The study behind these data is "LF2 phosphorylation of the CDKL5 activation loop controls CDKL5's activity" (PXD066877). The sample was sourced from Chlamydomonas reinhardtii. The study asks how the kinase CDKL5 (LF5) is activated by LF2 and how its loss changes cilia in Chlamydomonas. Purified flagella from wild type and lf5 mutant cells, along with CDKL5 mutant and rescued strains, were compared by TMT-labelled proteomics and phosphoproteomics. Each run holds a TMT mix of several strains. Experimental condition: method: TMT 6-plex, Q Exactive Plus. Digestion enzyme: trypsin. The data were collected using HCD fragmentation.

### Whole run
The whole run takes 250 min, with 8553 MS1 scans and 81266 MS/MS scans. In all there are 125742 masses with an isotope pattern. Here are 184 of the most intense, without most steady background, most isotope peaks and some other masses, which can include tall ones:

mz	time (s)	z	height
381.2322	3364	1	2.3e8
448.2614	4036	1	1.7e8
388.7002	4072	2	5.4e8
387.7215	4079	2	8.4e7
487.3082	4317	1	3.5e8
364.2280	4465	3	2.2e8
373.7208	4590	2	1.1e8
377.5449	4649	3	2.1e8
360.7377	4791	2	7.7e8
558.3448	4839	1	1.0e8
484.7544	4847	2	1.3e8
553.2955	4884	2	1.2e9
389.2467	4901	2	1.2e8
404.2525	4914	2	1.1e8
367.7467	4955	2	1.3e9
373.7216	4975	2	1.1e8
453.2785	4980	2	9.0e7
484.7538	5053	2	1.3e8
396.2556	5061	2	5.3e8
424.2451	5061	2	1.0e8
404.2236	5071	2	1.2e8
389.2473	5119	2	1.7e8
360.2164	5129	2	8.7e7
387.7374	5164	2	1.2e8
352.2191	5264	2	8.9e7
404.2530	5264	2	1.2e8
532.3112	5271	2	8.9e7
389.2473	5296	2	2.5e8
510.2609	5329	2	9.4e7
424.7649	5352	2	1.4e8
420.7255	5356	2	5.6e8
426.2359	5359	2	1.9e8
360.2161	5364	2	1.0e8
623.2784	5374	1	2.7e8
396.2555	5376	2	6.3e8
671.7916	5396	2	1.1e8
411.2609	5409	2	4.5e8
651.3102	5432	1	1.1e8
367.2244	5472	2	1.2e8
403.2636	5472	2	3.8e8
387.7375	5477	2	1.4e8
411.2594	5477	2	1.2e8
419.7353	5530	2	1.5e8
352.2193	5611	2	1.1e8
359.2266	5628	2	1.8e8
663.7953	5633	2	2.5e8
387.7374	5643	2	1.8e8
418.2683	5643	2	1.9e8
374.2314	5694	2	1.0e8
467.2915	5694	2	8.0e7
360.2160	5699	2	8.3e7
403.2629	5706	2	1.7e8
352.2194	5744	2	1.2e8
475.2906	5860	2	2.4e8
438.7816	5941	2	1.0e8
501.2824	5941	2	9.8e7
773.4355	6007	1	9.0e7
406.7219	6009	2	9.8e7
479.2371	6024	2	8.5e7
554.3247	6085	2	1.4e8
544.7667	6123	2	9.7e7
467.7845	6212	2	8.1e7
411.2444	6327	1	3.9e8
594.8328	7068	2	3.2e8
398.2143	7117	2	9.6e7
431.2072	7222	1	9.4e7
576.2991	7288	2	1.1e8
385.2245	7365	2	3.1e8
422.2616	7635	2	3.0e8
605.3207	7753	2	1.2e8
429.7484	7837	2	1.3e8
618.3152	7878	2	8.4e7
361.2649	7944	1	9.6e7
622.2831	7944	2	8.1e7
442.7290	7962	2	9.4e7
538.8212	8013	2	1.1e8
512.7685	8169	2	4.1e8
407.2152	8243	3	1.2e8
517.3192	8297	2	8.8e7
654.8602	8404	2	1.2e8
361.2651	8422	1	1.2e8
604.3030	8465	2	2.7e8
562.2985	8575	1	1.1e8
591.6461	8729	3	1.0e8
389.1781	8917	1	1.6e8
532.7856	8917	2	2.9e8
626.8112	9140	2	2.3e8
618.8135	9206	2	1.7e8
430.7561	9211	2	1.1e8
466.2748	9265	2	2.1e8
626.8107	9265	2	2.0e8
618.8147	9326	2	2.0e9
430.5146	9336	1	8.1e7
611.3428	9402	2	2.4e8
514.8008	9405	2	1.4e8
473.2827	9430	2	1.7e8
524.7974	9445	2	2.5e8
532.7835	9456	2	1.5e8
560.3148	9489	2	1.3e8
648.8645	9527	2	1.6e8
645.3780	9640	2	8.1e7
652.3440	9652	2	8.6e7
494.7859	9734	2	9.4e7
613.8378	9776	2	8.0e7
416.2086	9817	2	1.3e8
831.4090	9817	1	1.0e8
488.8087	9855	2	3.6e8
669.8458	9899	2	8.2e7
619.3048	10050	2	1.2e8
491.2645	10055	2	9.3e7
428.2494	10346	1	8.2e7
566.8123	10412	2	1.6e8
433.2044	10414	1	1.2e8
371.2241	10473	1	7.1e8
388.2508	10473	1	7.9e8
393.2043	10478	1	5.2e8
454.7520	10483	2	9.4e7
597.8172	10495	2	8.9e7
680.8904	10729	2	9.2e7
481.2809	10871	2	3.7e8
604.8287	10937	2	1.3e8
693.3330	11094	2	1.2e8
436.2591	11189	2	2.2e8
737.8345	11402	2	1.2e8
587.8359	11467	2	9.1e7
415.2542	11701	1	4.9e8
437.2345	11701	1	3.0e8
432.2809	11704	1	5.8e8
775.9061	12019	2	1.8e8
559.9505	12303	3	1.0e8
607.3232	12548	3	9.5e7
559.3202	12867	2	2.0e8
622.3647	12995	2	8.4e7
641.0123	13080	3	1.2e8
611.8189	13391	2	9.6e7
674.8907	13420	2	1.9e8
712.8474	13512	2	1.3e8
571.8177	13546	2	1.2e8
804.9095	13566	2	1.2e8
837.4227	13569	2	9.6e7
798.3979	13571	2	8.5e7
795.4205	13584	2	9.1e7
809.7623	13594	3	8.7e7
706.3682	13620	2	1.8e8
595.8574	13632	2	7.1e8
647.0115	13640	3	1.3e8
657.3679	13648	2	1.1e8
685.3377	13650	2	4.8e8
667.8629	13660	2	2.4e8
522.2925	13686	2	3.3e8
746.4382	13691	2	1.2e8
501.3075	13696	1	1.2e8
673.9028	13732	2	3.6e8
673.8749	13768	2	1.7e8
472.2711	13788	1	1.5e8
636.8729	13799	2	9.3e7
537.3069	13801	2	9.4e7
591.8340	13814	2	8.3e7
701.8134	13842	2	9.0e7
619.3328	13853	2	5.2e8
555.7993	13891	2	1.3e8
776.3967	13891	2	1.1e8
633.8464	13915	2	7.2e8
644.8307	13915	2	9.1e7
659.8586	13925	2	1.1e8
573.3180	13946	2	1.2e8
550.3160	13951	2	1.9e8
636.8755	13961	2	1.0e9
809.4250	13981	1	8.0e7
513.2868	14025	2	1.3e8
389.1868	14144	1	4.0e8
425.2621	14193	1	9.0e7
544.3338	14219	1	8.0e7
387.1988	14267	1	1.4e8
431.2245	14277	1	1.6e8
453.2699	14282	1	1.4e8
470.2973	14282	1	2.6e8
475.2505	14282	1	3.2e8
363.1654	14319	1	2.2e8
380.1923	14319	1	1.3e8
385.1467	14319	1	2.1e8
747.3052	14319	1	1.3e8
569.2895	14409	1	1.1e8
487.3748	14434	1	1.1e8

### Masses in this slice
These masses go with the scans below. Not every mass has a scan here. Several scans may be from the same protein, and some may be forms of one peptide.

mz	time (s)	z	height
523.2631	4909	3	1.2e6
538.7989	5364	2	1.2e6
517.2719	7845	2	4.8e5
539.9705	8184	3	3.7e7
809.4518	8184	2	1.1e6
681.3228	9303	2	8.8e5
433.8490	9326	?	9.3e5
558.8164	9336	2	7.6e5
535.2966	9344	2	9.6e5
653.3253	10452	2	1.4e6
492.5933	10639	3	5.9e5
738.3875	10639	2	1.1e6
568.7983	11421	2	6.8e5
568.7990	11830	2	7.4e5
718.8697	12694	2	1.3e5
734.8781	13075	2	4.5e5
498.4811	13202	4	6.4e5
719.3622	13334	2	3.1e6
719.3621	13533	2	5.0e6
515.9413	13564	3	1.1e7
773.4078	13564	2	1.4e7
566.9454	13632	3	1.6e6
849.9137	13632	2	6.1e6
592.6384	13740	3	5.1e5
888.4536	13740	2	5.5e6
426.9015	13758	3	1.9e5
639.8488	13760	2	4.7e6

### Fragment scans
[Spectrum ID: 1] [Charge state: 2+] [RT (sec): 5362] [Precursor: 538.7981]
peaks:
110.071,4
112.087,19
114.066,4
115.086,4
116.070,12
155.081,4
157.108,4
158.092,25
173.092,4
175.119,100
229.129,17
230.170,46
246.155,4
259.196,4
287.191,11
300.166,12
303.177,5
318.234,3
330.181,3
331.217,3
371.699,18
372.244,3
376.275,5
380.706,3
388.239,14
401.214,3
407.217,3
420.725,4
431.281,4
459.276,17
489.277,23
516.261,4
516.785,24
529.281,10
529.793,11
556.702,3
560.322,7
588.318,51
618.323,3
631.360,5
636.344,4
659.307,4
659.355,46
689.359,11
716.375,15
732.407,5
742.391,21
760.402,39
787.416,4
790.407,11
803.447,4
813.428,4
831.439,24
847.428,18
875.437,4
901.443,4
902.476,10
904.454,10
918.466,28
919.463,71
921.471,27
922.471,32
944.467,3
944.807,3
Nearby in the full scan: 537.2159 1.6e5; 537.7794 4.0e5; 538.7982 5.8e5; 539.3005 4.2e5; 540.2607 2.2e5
Candidate sequences:
  [TMT6plex]-GTAEATAAR (99%)
Protein: Hypoxanthine phosphoribosyltransferase (CHLRE_17g708100v5, A8IR93)
Marked peaks: 175.119: y1+; 246.155: y2+; 489.277: y5+; 618.323: y6+; 689.359: y7+; 790.407: y8+; 287.191: b1+; 388.239: b2+; 459.276: b3+; 588.318: b4+; 659.355: b5+; 760.402: b6+; 831.439: b7+; 902.476: b8+; 157.108: y1-H2O+; 158.092: y1-NH3+; 229.129: y2-NH3+; 300.166: y3-NH3+; 401.214: y4-NH3+; 742.391: b6-H2O+; 813.428: b7-H2O+; 259.196: a1+; 431.281: a3+; 560.322: a4+; 631.360: a5+; 732.407: a6+; 803.447: a7+; 529.793: p-H2O++; 155.081: int(TA-H2O); 173.092: int(TA); 112.087: immonium R-NH3; 230.170: intact tag

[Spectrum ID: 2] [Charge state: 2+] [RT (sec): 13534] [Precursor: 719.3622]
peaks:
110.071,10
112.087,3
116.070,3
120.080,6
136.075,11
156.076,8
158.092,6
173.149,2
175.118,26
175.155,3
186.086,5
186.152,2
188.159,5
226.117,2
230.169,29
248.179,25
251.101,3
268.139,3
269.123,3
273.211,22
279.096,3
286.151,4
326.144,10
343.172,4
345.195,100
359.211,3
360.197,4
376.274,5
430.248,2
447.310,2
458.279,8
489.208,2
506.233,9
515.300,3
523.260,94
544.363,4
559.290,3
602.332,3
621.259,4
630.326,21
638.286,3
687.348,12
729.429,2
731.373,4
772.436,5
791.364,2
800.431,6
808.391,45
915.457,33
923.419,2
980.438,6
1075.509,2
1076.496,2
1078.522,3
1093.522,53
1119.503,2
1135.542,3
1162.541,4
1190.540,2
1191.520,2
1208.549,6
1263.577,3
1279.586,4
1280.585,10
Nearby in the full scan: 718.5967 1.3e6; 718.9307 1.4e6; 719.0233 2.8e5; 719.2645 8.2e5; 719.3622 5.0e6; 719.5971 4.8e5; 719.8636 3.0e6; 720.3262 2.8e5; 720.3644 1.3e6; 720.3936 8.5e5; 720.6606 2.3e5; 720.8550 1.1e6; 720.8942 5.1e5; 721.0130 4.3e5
Candidate sequences:
  [TMT6plex]-N[Deamidated]LGDGIDYGQR (99%)
Protein: Parkin-co-regulated gene product (PACRG, B1B601)
Marked peaks: 175.118: y1+; 360.197: y3+; 523.260: y4+; 638.286: y5+; 808.391: y7+; 923.419: y8+; 980.438: y9+; 1093.522: y10+; 345.195: b1+; 458.279: b2+; 515.300: b3+; 630.326: b4+; 687.348: b5+; 800.431: b6+; 915.457: b7+; 1078.522: b8+; 1135.542: b9+; 158.092: y1-NH3+; 286.151: y2-NH3+; 343.172: y3-NH3+; 506.233: y4-NH3+; 621.259: y5-NH3+; 791.364: y7-NH3+; 1075.509: y10-H2O+; 1076.496: y10-NH3+; 602.332: a4+; 772.436: a6+; 186.086: int(GQ); 251.101: int(DY-CO); 279.096: int(DY); 112.087: immonium R-NH3; 136.075: immonium Y; 230.169: intact tag

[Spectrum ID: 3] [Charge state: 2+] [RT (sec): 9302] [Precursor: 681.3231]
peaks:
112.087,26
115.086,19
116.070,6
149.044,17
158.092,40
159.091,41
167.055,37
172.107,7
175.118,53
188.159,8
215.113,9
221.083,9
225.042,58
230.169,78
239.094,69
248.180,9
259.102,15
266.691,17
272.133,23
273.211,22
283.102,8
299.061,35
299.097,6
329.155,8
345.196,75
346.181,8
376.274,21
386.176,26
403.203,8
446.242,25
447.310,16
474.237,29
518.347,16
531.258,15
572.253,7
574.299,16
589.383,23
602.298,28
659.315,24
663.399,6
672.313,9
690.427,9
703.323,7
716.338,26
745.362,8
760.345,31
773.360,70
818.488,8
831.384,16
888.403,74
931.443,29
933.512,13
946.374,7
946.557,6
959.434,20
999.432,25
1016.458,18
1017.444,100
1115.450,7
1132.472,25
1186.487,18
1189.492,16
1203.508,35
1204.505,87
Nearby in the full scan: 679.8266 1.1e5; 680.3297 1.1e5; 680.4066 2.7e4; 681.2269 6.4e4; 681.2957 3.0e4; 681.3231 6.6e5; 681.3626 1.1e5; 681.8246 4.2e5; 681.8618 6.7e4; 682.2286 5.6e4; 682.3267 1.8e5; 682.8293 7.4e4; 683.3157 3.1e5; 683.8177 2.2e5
Candidate sequences:
  [TMT6plex]-DEGAGGGWGGGGR (99%)
Protein: adenylate kinase (CHLRE_06g249900v5, A8HYW3)
Marked peaks: 175.118: y1+; 346.181: y4+; 403.203: y5+; 703.323: y8+; 760.345: y9+; 831.384: y10+; 888.403: y11+; 1017.444: y12+; 345.196: b1+; 474.237: b2+; 531.258: b3+; 602.298: b4+; 659.315: b5+; 716.338: b6+; 773.360: b7+; 959.434: b8+; 1016.458: b9+; 158.092: y1-NH3+; 215.113: y2-NH3+; 272.133: y3-NH3+; 329.155: y4-NH3+; 386.176: y5-NH3+; 572.253: y6-NH3+; 999.432: y12-H2O+; 446.242: a2+; 574.299: a4+; 745.362: a7+; 931.443: a8+; 672.313: p-H2O++; 112.087: immonium R-NH3; 159.091: immonium W; 230.169: intact tag

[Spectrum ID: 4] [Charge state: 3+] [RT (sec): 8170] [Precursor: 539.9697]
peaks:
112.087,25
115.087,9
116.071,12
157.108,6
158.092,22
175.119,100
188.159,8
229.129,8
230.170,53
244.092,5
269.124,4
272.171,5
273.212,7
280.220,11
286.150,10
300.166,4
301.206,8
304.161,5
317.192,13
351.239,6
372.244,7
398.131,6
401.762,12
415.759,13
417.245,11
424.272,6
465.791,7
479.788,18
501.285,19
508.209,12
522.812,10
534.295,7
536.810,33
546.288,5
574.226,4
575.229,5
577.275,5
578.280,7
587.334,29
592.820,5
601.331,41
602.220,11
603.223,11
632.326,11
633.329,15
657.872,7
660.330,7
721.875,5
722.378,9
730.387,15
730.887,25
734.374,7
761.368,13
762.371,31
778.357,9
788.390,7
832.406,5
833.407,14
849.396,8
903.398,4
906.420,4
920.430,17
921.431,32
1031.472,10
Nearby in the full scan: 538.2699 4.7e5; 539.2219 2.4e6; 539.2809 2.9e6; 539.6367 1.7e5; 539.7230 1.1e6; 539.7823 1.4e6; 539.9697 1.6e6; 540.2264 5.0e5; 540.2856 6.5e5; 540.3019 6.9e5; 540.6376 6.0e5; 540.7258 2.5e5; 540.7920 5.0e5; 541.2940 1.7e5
Candidate sequences:
  [TMT6plex]-K[TMT6plex]NEQNELER (99%)
Protein: Outer dynein arm-docking complex protein DC3 (ODA14, Q7Y0H2)
Marked peaks: 175.119: y1+; 304.161: y2+; 417.245: y3+; 546.288: y4+; 660.330: y5+; 788.390: y6+; 1031.472: y8+; 351.239: b2++; 415.759: b3++; 479.788: b4++; 536.810: b5++; 601.331: b6++; 657.872: b7++; 157.108: y1-H2O+; 158.092: y1-NH3+; 286.150: y2-H2O+; 592.820: b6-NH3++; 534.295: p-NH3+++; 112.087: immonium R-NH3; 230.170: intact tag
Looks chimeric with: [TMT6plex]-AAEMEAAR/2 at m/z 539.28, with 317.192: y3+; 372.244: b2+; 501.285: b3+; 577.275: y5+; 632.326: b4+; 761.368: b5+; 832.406: b6+

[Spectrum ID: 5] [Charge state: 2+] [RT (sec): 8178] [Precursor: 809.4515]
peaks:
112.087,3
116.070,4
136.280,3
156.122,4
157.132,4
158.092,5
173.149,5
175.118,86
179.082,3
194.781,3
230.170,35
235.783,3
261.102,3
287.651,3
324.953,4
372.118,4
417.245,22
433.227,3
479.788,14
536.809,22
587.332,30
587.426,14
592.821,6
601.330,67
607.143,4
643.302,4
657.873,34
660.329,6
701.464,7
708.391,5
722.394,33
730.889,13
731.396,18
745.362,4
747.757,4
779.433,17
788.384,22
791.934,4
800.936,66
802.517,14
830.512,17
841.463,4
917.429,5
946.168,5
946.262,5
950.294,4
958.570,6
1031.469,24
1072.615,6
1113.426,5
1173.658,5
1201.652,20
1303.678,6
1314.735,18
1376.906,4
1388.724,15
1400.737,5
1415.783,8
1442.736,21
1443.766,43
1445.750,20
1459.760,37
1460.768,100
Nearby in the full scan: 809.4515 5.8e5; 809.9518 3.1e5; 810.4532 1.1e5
The same neutral mass as scan 4, at another charge and at about the same time. Shared peaks include scan 4's b5++, b6++, b7++, y1+, y3+, y5+, y6+ and y8+.
Candidate sequences:
  [TMT6plex]-K[TMT6plex]NEQNELER (99%)
Protein: Outer dynein arm-docking complex protein DC3 (ODA14, Q7Y0H2)
Marked peaks: 175.118: y1+; 417.245: y3+; 660.329: y5+; 788.384: y6+; 917.429: y7+; 1031.469: y8+; 587.426: b1+; 701.464: b2+; 830.512: b3+; 958.570: b4+; 479.788: b4++; 1072.615: b5+; 536.809: b5++; 1201.652: b6+; 601.330: b6++; 1314.735: b7+; 657.873: b7++; 1443.766: b8+; 722.394: b8++; 158.092: y1-NH3+; 643.302: y5-NH3+; 592.821: b6-NH3++; 802.517: a3+; 1173.658: a6+; 1415.783: a8+; 800.936: p-NH3++; 112.087: immonium R-NH3; 230.170: intact tag

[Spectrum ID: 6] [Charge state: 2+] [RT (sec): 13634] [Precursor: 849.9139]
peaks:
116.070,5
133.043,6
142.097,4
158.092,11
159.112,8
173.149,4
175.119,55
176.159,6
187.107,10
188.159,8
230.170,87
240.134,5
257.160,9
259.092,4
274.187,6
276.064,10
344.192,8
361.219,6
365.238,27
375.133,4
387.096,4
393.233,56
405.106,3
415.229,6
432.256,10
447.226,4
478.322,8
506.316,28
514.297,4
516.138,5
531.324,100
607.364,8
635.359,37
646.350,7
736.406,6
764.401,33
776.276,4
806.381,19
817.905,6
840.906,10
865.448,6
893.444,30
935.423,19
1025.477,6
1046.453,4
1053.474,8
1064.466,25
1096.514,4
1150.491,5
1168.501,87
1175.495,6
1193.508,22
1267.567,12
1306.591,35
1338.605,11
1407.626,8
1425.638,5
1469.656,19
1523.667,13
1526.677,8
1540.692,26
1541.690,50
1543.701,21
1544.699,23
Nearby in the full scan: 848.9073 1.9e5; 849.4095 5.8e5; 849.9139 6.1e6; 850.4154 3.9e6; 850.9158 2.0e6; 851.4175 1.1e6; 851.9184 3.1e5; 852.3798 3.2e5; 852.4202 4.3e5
Candidate sequences:
  [TMT6plex]-YLEEEC[Carbamidomethyl]DVASVR (99%)
Protein: Hypoxanthine phosphoribosyltransferase (CHLRE_17g708100v5, A8IR93)
Marked peaks: 175.119: y1+; 274.187: y2+; 361.219: y3+; 432.256: y4+; 531.324: y5+; 646.350: y6+; 806.381: y7+; 935.423: y8+; 1064.466: y9+; 1193.508: y10+; 1306.591: y11+; 393.233: b1+; 506.316: b2+; 635.359: b3+; 764.401: b4+; 893.444: b5+; 1053.474: b6+; 1168.501: b7+; 1267.567: b8+; 1338.605: b9+; 1425.638: b10+; 158.092: y1-NH3+; 257.160: y2-NH3+; 344.192: y3-NH3+; 415.229: y4-NH3+; 514.297: y5-NH3+; 1046.453: y9-H2O+; 1175.495: y10-H2O+; 1150.491: b7-H2O+; 1407.626: b10-H2O+; 365.238: a1+; 478.322: a2+; 607.364: a3+; 736.406: a4+; 865.448: a5+; 1025.477: a6+; 840.906: p-H2O++; 159.112: int(SV-CO); 187.107: int(SV); 259.092: int(EE); 276.064: int(C[Carbamidomethyl]D); 375.133: int(C[Carbamidomethyl]DV); 387.096: int(EC[Carbamidomethyl]D-H2O); 405.106: int(EC[Carbamidomethyl]D); 133.043: immonium C(cam); 230.170: intact tag

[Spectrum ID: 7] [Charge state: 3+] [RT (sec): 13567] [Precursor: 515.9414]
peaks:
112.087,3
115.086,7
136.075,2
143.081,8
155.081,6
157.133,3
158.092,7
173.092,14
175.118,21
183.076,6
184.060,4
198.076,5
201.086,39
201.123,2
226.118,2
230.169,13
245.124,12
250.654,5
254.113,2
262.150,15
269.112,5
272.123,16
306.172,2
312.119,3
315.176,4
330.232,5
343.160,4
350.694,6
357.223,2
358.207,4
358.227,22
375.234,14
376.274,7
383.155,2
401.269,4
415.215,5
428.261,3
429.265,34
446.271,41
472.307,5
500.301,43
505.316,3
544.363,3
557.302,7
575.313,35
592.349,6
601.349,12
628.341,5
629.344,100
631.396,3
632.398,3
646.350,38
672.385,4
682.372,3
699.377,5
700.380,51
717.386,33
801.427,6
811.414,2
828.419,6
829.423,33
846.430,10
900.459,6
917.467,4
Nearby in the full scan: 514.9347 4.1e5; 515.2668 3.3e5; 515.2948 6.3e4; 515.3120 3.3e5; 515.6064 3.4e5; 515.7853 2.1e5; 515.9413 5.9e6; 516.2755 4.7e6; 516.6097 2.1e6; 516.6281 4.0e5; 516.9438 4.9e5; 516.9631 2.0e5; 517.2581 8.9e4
Candidate sequences:
  [TMT6plex]-QAAEAEAAEALSR (99%)
Protein: adenylate kinase (CHLRE_06g249900v5, A8HYW3)
Marked peaks: 175.118: y1+; 262.150: y2+; 375.234: y3+; 446.271: y4+; 575.313: y5+; 646.350: y6+; 717.386: y7+; 846.430: y8+; 917.467: y9+; 358.227: b1+; 429.265: b2+; 500.301: b3+; 629.344: b4+; 700.380: b5+; 829.423: b6+; 900.459: b7+; 158.092: y1-NH3+; 245.124: y2-NH3+; 357.223: y3-H2O+; 358.207: y3-NH3+; 428.261: y4-H2O+; 557.302: y5-H2O+; 628.341: y6-H2O+; 699.377: y7-H2O+; 828.419: y8-H2O+; 682.372: b5-H2O+; 811.414: b6-H2O+; 330.232: a1+; 401.269: a2+; 472.307: a3+; 601.349: a4+; 672.385: a5+; 801.427: a6+; 115.086: int(AA-CO); 143.081: int(AA); 173.092: int(AE-CO); 183.076: int(AE-H2O); 201.086: int(AE); 201.123: int(LS); 254.113: int(AAE-H2O); 272.123: int(AAE); 343.160: int(AAEA); 112.087: immonium R-NH3; 230.169: intact tag

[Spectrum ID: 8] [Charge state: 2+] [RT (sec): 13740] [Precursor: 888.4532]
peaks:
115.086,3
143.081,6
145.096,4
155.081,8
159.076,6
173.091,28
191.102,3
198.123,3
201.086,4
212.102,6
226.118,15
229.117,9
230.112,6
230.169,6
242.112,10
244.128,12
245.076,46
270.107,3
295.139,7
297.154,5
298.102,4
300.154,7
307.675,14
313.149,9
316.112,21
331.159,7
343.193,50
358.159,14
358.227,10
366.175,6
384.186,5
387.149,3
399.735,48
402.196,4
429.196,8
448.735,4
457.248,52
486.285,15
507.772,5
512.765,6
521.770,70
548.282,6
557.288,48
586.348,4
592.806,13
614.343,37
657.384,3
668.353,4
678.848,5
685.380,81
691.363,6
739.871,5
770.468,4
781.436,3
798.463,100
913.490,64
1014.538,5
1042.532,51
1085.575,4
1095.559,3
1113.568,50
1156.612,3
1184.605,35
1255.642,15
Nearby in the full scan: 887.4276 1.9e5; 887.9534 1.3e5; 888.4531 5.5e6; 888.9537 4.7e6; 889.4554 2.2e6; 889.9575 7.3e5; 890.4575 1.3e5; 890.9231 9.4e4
Candidate sequences:
  [TMT6plex]-QQQALDEAAATASAAT (99%)
Protein: adenylate kinase (CHLRE_06g249900v5, A8HYW3)
Marked peaks: 191.102: y2+; 358.227: b1+; 486.285: b2+; 614.343: b3+; 685.380: b4+; 798.463: b5+; 913.490: b6+; 1042.532: b7+; 1113.568: b8+; 1184.605: b9+; 1255.642: b10+; 173.091: y2-H2O+; 244.128: y3-H2O+; 331.159: y4-H2O+; 402.196: y5-H2O+; 668.353: b4-NH3+; 781.436: b5-NH3+; 1095.559: b8-H2O+; 586.348: a3+; 657.384: a4+; 770.468: a5+; 1014.538: a7+; 1085.575: a8+; 1156.612: a9+; 115.086: int(AA-CO); 143.081: int(AA); 159.076: int(AS); 201.086: int(EA); 212.102: int(ASA-H2O); 229.117: int(LD); 230.112: int(ASA); 245.076: int(DE); 298.102: int(DEA-H2O); 300.154: int(ALD); 316.112: int(DEA); 358.159: int(LDE); 387.149: int(DEAA); 429.196: int(ALDE); 230.169: intact tag

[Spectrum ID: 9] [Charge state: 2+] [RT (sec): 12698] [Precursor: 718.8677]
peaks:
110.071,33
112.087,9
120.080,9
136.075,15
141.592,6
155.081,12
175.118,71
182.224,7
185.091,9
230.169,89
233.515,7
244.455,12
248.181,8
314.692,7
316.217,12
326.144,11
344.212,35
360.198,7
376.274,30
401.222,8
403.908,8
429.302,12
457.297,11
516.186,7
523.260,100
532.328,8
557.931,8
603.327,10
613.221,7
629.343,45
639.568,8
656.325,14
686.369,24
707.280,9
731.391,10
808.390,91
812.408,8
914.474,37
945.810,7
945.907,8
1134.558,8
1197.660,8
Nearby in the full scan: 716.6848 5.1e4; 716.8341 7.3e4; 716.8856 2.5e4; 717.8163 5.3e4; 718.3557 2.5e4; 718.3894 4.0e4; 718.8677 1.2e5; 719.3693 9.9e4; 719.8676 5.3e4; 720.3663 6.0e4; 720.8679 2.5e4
Compared with scan 2, the neutral mass is about 0.99 Da lighter. The peaks in common include that scan's y1+, y3+, y4+ and y7+. Moved by the same mass: scan 2's b1+ to 344.212, b2+ to 457.297, b4+ to 629.343, b5+ to 686.369, b7+ to 914.474.
Candidate sequences:
  [TMT6plex]-NLGDGIDYGQR (99%)
Protein: Parkin-co-regulated gene product (PACRG, B1B601)
Marked peaks: 175.118: y1+; 360.198: y3+; 523.260: y4+; 808.390: y7+; 344.212: b1+; 457.297: b2+; 629.343: b4+; 686.369: b5+; 914.474: b7+; 1134.558: b9+; 316.217: a1+; 429.302: a2+; 112.087: immonium R-NH3; 136.075: immonium Y; 230.169: intact tag

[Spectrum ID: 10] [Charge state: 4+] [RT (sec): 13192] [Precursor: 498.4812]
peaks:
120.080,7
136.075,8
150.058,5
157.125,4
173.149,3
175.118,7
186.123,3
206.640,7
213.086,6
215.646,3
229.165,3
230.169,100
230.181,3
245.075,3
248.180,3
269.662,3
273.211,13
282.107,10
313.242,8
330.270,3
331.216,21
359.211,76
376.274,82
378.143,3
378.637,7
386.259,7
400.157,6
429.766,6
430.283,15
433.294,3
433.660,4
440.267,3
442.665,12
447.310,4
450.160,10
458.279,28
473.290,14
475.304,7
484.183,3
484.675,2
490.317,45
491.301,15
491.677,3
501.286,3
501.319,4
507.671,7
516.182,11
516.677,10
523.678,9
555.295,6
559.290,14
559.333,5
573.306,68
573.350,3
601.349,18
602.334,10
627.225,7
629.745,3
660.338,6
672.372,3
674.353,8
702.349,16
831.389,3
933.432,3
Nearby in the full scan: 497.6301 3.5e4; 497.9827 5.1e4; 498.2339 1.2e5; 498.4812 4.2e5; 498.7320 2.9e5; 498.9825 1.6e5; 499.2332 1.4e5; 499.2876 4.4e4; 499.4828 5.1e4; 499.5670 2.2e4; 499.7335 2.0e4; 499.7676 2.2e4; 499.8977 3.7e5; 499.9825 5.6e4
Candidate sequences: no confident match

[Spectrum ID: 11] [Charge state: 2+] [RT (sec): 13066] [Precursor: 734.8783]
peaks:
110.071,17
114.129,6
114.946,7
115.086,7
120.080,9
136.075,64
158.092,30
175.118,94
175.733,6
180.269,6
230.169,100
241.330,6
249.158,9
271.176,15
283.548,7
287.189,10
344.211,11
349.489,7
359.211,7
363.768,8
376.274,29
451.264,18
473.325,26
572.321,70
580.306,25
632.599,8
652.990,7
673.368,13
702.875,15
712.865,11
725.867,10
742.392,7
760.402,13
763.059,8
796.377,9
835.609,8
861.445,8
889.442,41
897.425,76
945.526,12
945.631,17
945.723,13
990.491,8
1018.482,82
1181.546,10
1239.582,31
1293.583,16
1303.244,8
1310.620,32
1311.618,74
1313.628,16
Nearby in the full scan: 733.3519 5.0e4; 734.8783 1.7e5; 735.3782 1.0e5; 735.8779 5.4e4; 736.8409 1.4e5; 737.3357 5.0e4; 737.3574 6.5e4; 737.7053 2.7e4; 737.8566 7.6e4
Candidate sequences:
  [TMT6plex]-GGIDTSEEYIR (99%)
Protein: Protein kinase domain-containing protein (CHLRE_11g467607v5, A0A2K3D7F3)
Marked peaks: 175.118: y1+; 451.264: y3+; 580.306: y4+; 796.377: y6+; 897.425: y7+; 287.189: b1+; 344.211: b2+; 572.321: b4+; 673.368: b5+; 760.402: b6+; 889.442: b7+; 1018.482: b8+; 1181.546: b9+; 158.092: y1-NH3+; 271.176: y2-NH3+; 742.392: b6-H2O+; 861.445: a7+; 990.491: a8+; 725.867: p-H2O++; 136.075: immonium Y; 230.169: intact tag

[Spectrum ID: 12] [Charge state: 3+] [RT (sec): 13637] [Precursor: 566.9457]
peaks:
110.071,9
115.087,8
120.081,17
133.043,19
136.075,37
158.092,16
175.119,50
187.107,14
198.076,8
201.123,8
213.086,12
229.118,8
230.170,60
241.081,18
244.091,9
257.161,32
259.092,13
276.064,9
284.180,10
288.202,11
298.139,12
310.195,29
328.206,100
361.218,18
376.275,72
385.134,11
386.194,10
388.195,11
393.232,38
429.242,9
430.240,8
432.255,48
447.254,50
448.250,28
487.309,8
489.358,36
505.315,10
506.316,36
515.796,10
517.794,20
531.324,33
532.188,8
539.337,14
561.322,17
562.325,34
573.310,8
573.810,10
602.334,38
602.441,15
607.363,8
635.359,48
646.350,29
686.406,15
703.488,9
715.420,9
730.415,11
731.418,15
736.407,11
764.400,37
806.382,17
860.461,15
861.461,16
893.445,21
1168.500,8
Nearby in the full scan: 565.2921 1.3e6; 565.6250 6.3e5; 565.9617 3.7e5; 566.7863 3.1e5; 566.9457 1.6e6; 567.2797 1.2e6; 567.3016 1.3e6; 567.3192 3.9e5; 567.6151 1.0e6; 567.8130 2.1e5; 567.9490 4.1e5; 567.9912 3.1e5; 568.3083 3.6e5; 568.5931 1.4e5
Same neutral mass as scan 6, at another charge and at about the same time. The peaks in common include that scan's b5+, b7+, y1+, y3+, y4+, y5+, y6+ and y7+.
Candidate sequences:
  [TMT6plex]-YLEEEC[Carbamidomethyl]DVASVR (99%)
Protein: Hypoxanthine phosphoribosyltransferase (CHLRE_17g708100v5, A8IR93)
Marked peaks: 175.119: y1+; 361.218: y3+; 432.255: y4+; 531.324: y5+; 646.350: y6+; 806.382: y7+; 393.232: b1+; 506.316: b2+; 635.359: b3+; 764.400: b4+; 893.445: b5+; 1168.500: b7+; 158.092: y1-NH3+; 257.161: y2-NH3+; 607.363: a3+; 736.407: a4+; 133.043: immonium C(cam); 136.075: immonium Y; 230.170: intact tag

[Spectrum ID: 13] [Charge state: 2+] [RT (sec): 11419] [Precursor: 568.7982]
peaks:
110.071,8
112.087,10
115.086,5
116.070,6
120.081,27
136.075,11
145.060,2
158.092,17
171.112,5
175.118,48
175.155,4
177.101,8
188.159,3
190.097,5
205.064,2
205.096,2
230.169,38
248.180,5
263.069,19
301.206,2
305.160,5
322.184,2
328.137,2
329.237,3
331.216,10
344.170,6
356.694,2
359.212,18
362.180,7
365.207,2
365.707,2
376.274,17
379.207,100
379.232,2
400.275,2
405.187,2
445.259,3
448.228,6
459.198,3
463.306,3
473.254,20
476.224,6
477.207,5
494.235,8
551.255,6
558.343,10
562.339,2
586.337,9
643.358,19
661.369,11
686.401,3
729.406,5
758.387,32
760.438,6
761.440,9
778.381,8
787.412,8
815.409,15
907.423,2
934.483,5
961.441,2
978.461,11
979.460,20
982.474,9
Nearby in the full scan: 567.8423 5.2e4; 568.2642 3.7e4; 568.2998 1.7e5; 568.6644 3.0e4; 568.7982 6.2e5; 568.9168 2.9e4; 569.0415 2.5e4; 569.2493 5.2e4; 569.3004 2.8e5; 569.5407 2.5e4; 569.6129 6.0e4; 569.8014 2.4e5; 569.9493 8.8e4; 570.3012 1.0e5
Candidate sequences:
  [TMT6plex]-ENLGDGFR (99%)
Protein: Uncharacterized protein (CHLRE_06g273000v5, A8HVN9)
Marked peaks: 175.118: y1+; 322.184: y2+; 379.207: y3+; 494.235: y4+; 551.255: y5+; 778.381: y7+; 359.212: b1+; 473.254: b2+; 586.337: b3+; 643.358: b4+; 758.387: b5+; 815.409: b6+; 158.092: y1-NH3+; 305.160: y2-NH3+; 362.180: y3-NH3+; 476.224: y4-H2O+; 477.207: y4-NH3+; 331.216: a1+; 445.259: a2+; 558.343: a3+; 787.412: a6+; 171.112: int(LG); 177.101: int(GF-CO); 205.096: int(GF); 112.087: immonium R-NH3; 120.081: immonium F; 230.169: intact tag

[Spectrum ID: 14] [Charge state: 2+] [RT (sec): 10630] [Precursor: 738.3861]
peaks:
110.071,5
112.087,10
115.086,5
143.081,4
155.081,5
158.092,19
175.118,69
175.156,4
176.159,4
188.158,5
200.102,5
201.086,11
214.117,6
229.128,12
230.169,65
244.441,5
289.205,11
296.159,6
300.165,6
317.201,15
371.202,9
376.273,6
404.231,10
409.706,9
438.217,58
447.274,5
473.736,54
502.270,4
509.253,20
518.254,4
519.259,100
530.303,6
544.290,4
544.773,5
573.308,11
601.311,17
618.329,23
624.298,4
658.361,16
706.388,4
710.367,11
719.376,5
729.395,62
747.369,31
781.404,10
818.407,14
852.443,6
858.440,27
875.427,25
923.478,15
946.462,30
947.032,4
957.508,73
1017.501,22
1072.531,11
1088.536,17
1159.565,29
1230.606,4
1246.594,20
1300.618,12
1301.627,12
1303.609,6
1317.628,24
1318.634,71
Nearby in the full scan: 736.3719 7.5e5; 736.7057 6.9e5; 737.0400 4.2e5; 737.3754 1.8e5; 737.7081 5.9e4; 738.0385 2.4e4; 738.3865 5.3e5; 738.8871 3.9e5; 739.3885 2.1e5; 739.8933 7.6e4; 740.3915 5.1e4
Candidate sequences:
  [TMT6plex]-SSDVEAGAAAAAAR (99%)
Protein: Protein kinase domain-containing protein (CHLRE_10g434500v5, A0A2K3DA31)
Marked peaks: 175.118: y1+; 530.303: y6+; 658.361: y8+; 729.395: y9+; 858.440: y10+; 957.508: y11+; 1072.531: y12+; 317.201: b1+; 404.231: b2+; 519.259: b3+; 618.329: b4+; 747.369: b5+; 818.407: b6+; 875.427: b7+; 946.462: b8+; 1017.501: b9+; 1088.536: b10+; 1159.565: b11+; 1230.606: b12+; 158.092: y1-NH3+; 229.128: y2-NH3+; 300.165: y3-NH3+; 371.202: y4-NH3+; 289.205: a1+; 719.376: a5+; 115.086: int(AA-CO); 143.081: int(AA); 200.102: int(AGA); 201.086: int(EA); 214.117: int(AAA); 112.087: immonium R-NH3; 230.169: intact tag

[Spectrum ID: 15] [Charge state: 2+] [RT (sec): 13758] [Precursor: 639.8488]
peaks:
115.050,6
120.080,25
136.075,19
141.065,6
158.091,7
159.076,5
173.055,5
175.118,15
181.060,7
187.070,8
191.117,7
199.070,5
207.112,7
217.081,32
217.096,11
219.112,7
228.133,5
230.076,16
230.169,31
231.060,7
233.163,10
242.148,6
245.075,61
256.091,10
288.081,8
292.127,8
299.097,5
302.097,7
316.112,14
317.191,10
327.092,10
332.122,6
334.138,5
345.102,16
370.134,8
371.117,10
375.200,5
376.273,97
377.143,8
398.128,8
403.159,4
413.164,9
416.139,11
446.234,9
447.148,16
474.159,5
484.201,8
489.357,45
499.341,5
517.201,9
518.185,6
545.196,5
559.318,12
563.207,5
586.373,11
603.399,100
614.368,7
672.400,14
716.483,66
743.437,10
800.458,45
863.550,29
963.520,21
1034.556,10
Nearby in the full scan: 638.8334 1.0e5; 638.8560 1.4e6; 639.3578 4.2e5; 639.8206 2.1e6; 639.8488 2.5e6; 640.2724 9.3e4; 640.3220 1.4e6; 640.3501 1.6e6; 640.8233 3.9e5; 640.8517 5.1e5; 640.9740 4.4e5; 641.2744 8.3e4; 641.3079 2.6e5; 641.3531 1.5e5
Candidate sequences:
  GGDDAFINIK[TMT6plex] (99%)
Protein: Parkin-co-regulated gene product (PACRG, B1B601)
Marked peaks: 376.273: y1+; 489.357: y2+; 603.399: y3+; 716.483: y4+; 863.550: y5+; 115.050: b2+; 230.076: b3+; 345.102: b4+; 416.139: b5+; 563.207: b6+; 586.373: y3-NH3+; 327.092: b4-H2O+; 398.128: b5-H2O+; 545.196: b6-H2O+; 159.076: int(DA-CO); 173.055: int(GD); 187.070: int(DA); 191.117: int(AF-CO); 219.112: int(AF); 228.133: int(IN); 231.060: int(DD); 288.081: int(GDD); 302.097: int(DDA); 334.138: int(DAF); 375.200: int(FIN); 120.080: immonium F; 230.169: intact tag

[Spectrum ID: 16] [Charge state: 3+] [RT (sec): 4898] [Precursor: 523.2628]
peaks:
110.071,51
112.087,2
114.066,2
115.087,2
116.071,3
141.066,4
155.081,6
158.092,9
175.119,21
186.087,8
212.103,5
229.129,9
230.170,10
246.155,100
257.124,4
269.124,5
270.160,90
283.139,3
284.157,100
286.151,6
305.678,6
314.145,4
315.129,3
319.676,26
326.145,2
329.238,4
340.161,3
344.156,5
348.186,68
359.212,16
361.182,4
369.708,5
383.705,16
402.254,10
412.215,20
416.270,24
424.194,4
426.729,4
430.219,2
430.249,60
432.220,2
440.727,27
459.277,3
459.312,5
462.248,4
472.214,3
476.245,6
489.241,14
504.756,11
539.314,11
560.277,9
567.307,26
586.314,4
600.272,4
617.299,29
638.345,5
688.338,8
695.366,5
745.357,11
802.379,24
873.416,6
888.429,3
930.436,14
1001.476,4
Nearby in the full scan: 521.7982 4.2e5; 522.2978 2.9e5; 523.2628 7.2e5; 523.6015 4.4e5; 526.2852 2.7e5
Candidate sequences:
  [TMT6plex]-EAHAGAGGAGAGADAR (99%)
Protein: Protein kinase domain-containing protein (CHLRE_10g434500v5, A0A2K3DA31)
Marked peaks: 175.119: y1+; 246.155: y2+; 361.182: y3+; 432.220: y4+; 489.241: y5+; 560.277: y6+; 617.299: y7+; 688.338: y8+; 745.357: y9+; 802.379: y10+; 873.416: y11+; 930.436: y12+; 1001.476: y13+; 359.212: b1+; 430.249: b2+; 567.307: b3+; 284.157: b3++; 638.345: b4+; 319.676: b4++; 695.366: b5+; 348.186: b5++; 383.705: b6++; 412.215: b7++; 440.727: b8++; 476.245: b9++; 504.756: b10++; 158.092: y1-NH3+; 229.129: y2-NH3+; 344.156: y3-NH3+; 472.214: y5-NH3+; 600.272: y7-NH3+; 402.254: a2+; 539.314: a3+; 186.087: int(GAG); 257.124: int(AGAG); 315.129: int(AGAD); 110.071: immonium H; 112.087: immonium R-NH3; 230.170: intact tag

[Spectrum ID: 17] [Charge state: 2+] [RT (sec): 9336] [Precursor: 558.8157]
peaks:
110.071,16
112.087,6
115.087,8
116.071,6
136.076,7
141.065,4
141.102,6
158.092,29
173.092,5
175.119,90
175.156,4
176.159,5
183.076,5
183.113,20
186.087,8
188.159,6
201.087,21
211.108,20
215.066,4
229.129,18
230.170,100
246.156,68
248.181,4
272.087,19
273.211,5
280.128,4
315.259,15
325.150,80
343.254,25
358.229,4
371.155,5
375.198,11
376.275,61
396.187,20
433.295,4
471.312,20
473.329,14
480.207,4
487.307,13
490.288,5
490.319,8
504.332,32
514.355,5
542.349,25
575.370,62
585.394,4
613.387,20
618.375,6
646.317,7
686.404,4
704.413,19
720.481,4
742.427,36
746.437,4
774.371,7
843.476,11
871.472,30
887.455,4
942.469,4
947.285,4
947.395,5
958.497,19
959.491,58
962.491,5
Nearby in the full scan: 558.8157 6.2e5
Candidate sequences:
  [TMT6plex]-LQAAEEAR (90%)
Protein: RING-type E3 ubiquitin transferase (CHLRE_09g389450v5, A0A2K3DDL6)
Marked peaks: 175.119: y1+; 246.156: y2+; 375.198: y3+; 646.317: y6+; 774.371: y7+; 343.254: b1+; 471.312: b2+; 542.349: b3+; 613.387: b4+; 742.427: b5+; 871.472: b6+; 158.092: y1-NH3+; 229.129: y2-NH3+; 315.259: a1+; 514.355: a3+; 585.394: a4+; 843.476: a6+; 112.087: immonium R-NH3; 230.170: intact tag

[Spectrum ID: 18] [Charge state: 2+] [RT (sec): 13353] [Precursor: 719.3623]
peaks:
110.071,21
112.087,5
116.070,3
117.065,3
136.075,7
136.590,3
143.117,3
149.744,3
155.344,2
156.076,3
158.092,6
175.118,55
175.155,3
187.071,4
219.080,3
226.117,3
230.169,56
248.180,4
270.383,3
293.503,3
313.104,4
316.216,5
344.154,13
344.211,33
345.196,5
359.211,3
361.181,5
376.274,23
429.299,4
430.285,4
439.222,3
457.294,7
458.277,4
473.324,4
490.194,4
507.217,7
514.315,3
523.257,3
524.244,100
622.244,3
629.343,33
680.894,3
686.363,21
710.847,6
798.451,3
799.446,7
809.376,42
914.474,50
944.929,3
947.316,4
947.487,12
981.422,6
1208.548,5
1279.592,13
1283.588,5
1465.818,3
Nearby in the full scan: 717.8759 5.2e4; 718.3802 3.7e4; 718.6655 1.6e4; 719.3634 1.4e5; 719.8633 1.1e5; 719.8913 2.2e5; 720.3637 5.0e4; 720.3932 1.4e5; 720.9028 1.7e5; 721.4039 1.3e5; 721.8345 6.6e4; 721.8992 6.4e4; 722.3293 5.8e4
Compared with scan 9, this peptide measures about 0.99 Da heavier. The peaks in common include that scan's b1+, b2+, b4+, b5+, b7+ and y1+. Shifted by that mass: scan 9's y3+ to 361.181, y4+ to 524.244, y7+ to 809.376.
Candidate sequences:
  [TMT6plex]-NLGDGIDYGQ[Deamidated]R (98%)
Protein: Parkin-co-regulated gene product (PACRG, B1B601)
Marked peaks: 175.118: y1+; 361.181: y3+; 524.244: y4+; 809.376: y7+; 981.422: y9+; 344.211: b1+; 457.294: b2+; 514.315: b3+; 629.343: b4+; 686.363: b5+; 799.446: b6+; 914.474: b7+; 158.092: y1-NH3+; 344.154: y3-NH3+; 507.217: y4-NH3+; 622.244: y5-NH3+; 316.216: a1+; 429.299: a2+; 710.847: p-NH3++; 187.071: int(GQ[Deamidated]); 112.087: immonium R-NH3; 136.075: immonium Y; 230.169: intact tag

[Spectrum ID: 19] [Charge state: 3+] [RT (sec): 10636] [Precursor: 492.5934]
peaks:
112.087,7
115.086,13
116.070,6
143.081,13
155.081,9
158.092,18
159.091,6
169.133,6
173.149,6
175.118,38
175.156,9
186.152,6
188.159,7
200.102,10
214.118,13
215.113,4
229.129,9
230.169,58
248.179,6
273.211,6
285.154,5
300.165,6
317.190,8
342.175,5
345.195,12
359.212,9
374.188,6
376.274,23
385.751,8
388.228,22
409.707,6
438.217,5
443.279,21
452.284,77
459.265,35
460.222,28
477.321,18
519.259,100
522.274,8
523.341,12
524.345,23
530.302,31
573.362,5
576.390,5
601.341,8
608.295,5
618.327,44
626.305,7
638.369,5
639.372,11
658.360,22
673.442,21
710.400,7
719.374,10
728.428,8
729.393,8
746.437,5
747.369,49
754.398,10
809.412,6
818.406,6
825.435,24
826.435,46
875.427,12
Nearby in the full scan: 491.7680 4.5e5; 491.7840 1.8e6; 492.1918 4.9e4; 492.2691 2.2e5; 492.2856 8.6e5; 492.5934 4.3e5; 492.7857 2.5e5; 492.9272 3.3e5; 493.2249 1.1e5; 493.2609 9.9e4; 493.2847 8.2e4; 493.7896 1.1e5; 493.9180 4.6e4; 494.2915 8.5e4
The same neutral mass as scan 14, in a different charge state and at about the same time. The peaks in common include scan 14's b4+, b5+, b6+, b7+, y1+, y6+, y8+ and y9+.
Candidate sequences:
  [TMT6plex]-SSDVEAGAAAAAAR (99%)
Protein: Protein kinase domain-containing protein (CHLRE_10g434500v5, A0A2K3DA31)
Marked peaks: 175.118: y1+; 317.190: y3+; 388.228: y4+; 459.265: y5+; 530.302: y6+; 601.341: y7+; 658.360: y8+; 729.393: y9+; 519.259: b3+; 618.327: b4+; 747.369: b5+; 818.406: b6+; 875.427: b7+; 158.092: y1-NH3+; 229.129: y2-NH3+; 300.165: y3-NH3+; 719.374: a5+; 115.086: int(AA-CO); 143.081: int(AA); 200.102: int(AGA); 214.118: int(AAA); 285.154: int(AAAA); 112.087: immonium R-NH3; 230.169: intact tag

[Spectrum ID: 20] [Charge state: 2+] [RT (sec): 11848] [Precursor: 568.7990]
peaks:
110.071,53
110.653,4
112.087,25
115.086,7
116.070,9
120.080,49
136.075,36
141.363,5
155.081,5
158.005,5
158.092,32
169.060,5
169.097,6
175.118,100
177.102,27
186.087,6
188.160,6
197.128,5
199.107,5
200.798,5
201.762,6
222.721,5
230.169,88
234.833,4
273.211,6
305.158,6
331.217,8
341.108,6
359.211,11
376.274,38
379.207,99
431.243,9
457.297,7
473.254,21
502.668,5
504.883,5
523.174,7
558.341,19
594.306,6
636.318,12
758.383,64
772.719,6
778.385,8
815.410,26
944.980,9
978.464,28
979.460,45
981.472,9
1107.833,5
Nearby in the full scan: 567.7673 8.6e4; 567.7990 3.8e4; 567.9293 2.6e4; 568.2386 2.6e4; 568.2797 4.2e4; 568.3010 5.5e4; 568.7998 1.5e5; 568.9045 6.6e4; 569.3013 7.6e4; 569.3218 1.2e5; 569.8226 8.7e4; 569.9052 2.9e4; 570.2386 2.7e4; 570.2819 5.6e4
The same precursor as scan 13, but 7 min later. The peaks in common include that scan's b1+, b2+, b5+, b6+, y1+, y3+ and y7+.
Candidate sequences:
  [TMT6plex]-ENLGDGFR (90%)
Protein: Uncharacterized protein (CHLRE_06g273000v5, A8HVN9)
Marked peaks: 175.118: y1+; 379.207: y3+; 778.385: y7+; 359.211: b1+; 473.254: b2+; 758.383: b5+; 815.410: b6+; 158.092: y1-NH3+; 305.158: y2-NH3+; 331.217: a1+; 558.341: a3+; 112.087: immonium R-NH3; 120.080: immonium F; 230.169: intact tag

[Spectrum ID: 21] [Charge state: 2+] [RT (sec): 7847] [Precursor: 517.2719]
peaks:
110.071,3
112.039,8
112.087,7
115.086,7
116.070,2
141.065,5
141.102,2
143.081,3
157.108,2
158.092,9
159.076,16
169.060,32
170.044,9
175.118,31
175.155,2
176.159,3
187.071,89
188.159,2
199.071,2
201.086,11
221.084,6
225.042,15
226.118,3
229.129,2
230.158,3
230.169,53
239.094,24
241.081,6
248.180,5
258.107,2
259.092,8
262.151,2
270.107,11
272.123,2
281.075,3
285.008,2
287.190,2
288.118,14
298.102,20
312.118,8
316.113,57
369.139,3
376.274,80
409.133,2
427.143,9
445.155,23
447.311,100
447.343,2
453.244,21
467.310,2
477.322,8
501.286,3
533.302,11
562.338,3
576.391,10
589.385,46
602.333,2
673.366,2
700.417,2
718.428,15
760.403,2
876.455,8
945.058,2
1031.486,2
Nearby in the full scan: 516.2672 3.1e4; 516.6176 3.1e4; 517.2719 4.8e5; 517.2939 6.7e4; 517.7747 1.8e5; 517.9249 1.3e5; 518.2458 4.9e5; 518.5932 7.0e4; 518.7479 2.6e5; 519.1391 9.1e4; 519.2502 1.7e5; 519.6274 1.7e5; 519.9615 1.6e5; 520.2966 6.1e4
Candidate sequences:
  [Acetyl]-SGEEAAAK[TMT6plex] (99%)
Protein: Uncharacterized protein (CHLRE_06g273000v5, A8HVN9)
Marked peaks: 376.274: y1+; 447.311: y2+; 589.385: y4+; 718.428: y5+; 187.071: b2+; 316.113: b3+; 445.155: b4+; 700.417: y5-H2O+; 169.060: b2-H2O+; 298.102: b3-H2O+; 427.143: b4-H2O+; 159.076: a2+; 288.118: a3+; 115.086: int(AA-CO); 143.081: int(AA); 201.086: int(EA); 241.081: int(EE-H2O); 259.092: int(EE); 272.123: int(EAA); 230.169: intact tag

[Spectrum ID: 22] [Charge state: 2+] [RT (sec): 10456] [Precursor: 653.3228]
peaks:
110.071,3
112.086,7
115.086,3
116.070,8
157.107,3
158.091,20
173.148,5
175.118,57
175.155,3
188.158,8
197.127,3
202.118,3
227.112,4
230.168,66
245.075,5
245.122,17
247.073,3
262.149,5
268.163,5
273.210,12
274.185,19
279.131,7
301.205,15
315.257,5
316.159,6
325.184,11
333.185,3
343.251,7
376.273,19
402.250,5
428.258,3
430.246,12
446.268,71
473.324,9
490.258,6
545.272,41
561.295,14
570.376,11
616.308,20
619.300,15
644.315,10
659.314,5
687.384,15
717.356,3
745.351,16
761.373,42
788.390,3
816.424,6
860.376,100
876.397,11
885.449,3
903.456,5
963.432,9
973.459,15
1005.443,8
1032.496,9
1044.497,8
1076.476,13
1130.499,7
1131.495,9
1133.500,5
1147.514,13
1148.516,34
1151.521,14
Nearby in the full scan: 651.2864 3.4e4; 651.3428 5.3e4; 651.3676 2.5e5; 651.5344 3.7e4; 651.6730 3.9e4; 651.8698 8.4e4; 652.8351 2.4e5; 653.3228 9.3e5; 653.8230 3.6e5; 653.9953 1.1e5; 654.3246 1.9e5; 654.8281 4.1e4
Candidate sequences:
  [TMT6plex]-AEDAEDLASR (90%)
Protein: adenylate kinase (CHLRE_06g249900v5, A8HYW3)
Marked peaks: 175.118: y1+; 262.149: y2+; 333.185: y3+; 446.268: y4+; 561.295: y5+; 761.373: y7+; 876.397: y8+; 1005.443: y9+; 301.205: b1+; 430.246: b2+; 545.272: b3+; 616.308: b4+; 745.351: b5+; 860.376: b6+; 973.459: b7+; 1044.497: b8+; 157.107: y1-H2O+; 158.091: y1-NH3+; 245.122: y2-NH3+; 316.159: y3-NH3+; 428.258: y4-H2O+; 273.210: a1+; 402.250: a2+; 717.356: a5+; 644.315: p-H2O++; 245.075: int(ED); 112.086: immonium R-NH3; 230.168: intact tag

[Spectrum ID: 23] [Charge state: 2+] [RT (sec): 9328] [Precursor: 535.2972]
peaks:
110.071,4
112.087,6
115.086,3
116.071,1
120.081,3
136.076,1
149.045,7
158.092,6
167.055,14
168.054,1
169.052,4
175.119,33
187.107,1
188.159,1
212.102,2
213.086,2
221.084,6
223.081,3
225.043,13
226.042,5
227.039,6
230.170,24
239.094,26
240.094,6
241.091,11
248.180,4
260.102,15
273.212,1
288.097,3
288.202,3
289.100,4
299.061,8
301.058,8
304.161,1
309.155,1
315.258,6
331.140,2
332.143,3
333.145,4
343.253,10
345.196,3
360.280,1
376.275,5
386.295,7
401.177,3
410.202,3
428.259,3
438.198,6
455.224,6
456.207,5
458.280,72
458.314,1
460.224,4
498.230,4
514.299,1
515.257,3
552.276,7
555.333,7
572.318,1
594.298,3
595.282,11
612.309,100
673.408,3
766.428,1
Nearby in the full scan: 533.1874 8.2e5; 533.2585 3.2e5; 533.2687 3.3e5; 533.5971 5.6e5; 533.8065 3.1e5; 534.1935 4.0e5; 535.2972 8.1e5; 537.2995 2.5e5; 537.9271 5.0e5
Candidate sequences:
  [TMT6plex]-LDPPNER (70%)
  another sequence or form (30%)
Protein: Protein kinase domain-containing protein (CHLRE_10g434500v5, A0A2K3DA31), if the peptide is right
Marked peaks: 175.119: y1+; 304.161: y2+; 515.257: y4+; 612.309: y5+; 343.253: b1+; 458.280: b2+; 555.333: b3+; 766.428: b5+; 158.092: y1-NH3+; 401.177: y3-NH3+; 498.230: y4-NH3+; 594.298: y5-H2O+; 595.282: y5-NH3+; 315.258: a1+; 212.102: int(PN); 213.086: int(DP); 309.155: int(PPN); 438.198: int(PPNE); 112.087: immonium R-NH3; 230.170: intact tag

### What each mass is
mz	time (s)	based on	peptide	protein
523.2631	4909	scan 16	[TMT6plex]-EAHAGAGGAGAGADAR	Protein kinase domain-containing protein (A0A2K3DA31)
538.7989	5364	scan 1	[TMT6plex]-GTAEATAAR	Hypoxanthine phosphoribosyltransferase (A8IR93)
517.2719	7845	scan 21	[Acetyl]-SGEEAAAK[TMT6plex]	Uncharacterized protein (A8HVN9)
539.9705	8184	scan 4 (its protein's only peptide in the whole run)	[TMT6plex]-K[TMT6plex]NEQNELER	ODA14 (rests on one peptide)
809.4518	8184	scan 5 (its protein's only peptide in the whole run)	[TMT6plex]-K[TMT6plex]NEQNELER	ODA14 (rests on one peptide)
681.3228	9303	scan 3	[TMT6plex]-DEGAGGGWGGGGR	adenylate kinase (A8HYW3)
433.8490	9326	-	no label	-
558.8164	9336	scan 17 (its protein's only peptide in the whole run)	[TMT6plex]-LQAAEEAR	RING-type E3 ubiquitin transferase (A0A2K3DDL6) (rests on one peptide)
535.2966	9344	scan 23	[TMT6plex]-LDPPNER (uncertain)	Protein kinase domain-containing protein (A0A2K3DA31), if the peptide is right
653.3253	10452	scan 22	[TMT6plex]-AEDAEDLASR	adenylate kinase (A8HYW3)
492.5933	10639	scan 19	[TMT6plex]-SSDVEAGAAAAAAR	Protein kinase domain-containing protein (A0A2K3DA31)
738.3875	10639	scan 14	[TMT6plex]-SSDVEAGAAAAAAR	Protein kinase domain-containing protein (A0A2K3DA31)
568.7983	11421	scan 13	[TMT6plex]-ENLGDGFR	Uncharacterized protein (A8HVN9)
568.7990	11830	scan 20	[TMT6plex]-ENLGDGFR	Uncharacterized protein (A8HVN9)
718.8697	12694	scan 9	[TMT6plex]-NLGDGIDYGQR	PACRG
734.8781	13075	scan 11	[TMT6plex]-GGIDTSEEYIR	Protein kinase domain-containing protein (A0A2K3D7F3)
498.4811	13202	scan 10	no label	-
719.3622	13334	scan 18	[TMT6plex]-NLGDGIDYGQ[Deamidated]R	PACRG
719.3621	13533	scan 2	[TMT6plex]-N[Deamidated]LGDGIDYGQR	PACRG
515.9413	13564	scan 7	[TMT6plex]-QAAEAEAAEALSR	adenylate kinase (A8HYW3)
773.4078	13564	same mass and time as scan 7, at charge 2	[TMT6plex]-QAAEAEAAEALSR	adenylate kinase (A8HYW3)
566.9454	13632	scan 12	[TMT6plex]-YLEEEC[Carbamidomethyl]DVASVR	Hypoxanthine phosphoribosyltransferase (A8IR93)
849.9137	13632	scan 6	[TMT6plex]-YLEEEC[Carbamidomethyl]DVASVR	Hypoxanthine phosphoribosyltransferase (A8IR93)
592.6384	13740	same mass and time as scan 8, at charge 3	[TMT6plex]-QQQALDEAAATASAAT	adenylate kinase (A8HYW3)
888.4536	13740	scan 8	[TMT6plex]-QQQALDEAAATASAAT	adenylate kinase (A8HYW3)
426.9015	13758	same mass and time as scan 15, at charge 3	GGDDAFINIK[TMT6plex]	PACRG
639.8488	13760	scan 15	GGDDAFINIK[TMT6plex]	PACRG

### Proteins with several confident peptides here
- Scans 1, 6 and 12: 2 peptides of Hypoxanthine phosphoribosyltransferase (CHLRE_17g708100v5, A8IR93). These scans cover residues 19-27 and 145-156 of its 228 residues.
- Scans 2, 9, 15 and 18: 2 peptides of Parkin-co-regulated gene product (PACRG, B1B601). These scans cover residues 255-265 and 285-294 of its 307 residues.
- Scans 3, 7, 8 and 22: 4 peptides of adenylate kinase (CHLRE_06g249900v5, A8HYW3). These scans cover residues 637-649, 881-890, 1110-1122 and 1249-1264 of its 1264 residues.
- Scans 13, 20 and 21: 2 peptides of Uncharacterized protein (CHLRE_06g273000v5, A8HVN9). These scans cover residues 2-9 and 94-101 of its 132 residues.
- Scans 14, 16 and 19: 2 peptides of Protein kinase domain-containing protein (CHLRE_10g434500v5, A0A2K3DA31). These scans cover residues 1296-1309 and 1314-1329 of its 1334 residues. Scan 23 may belong here too.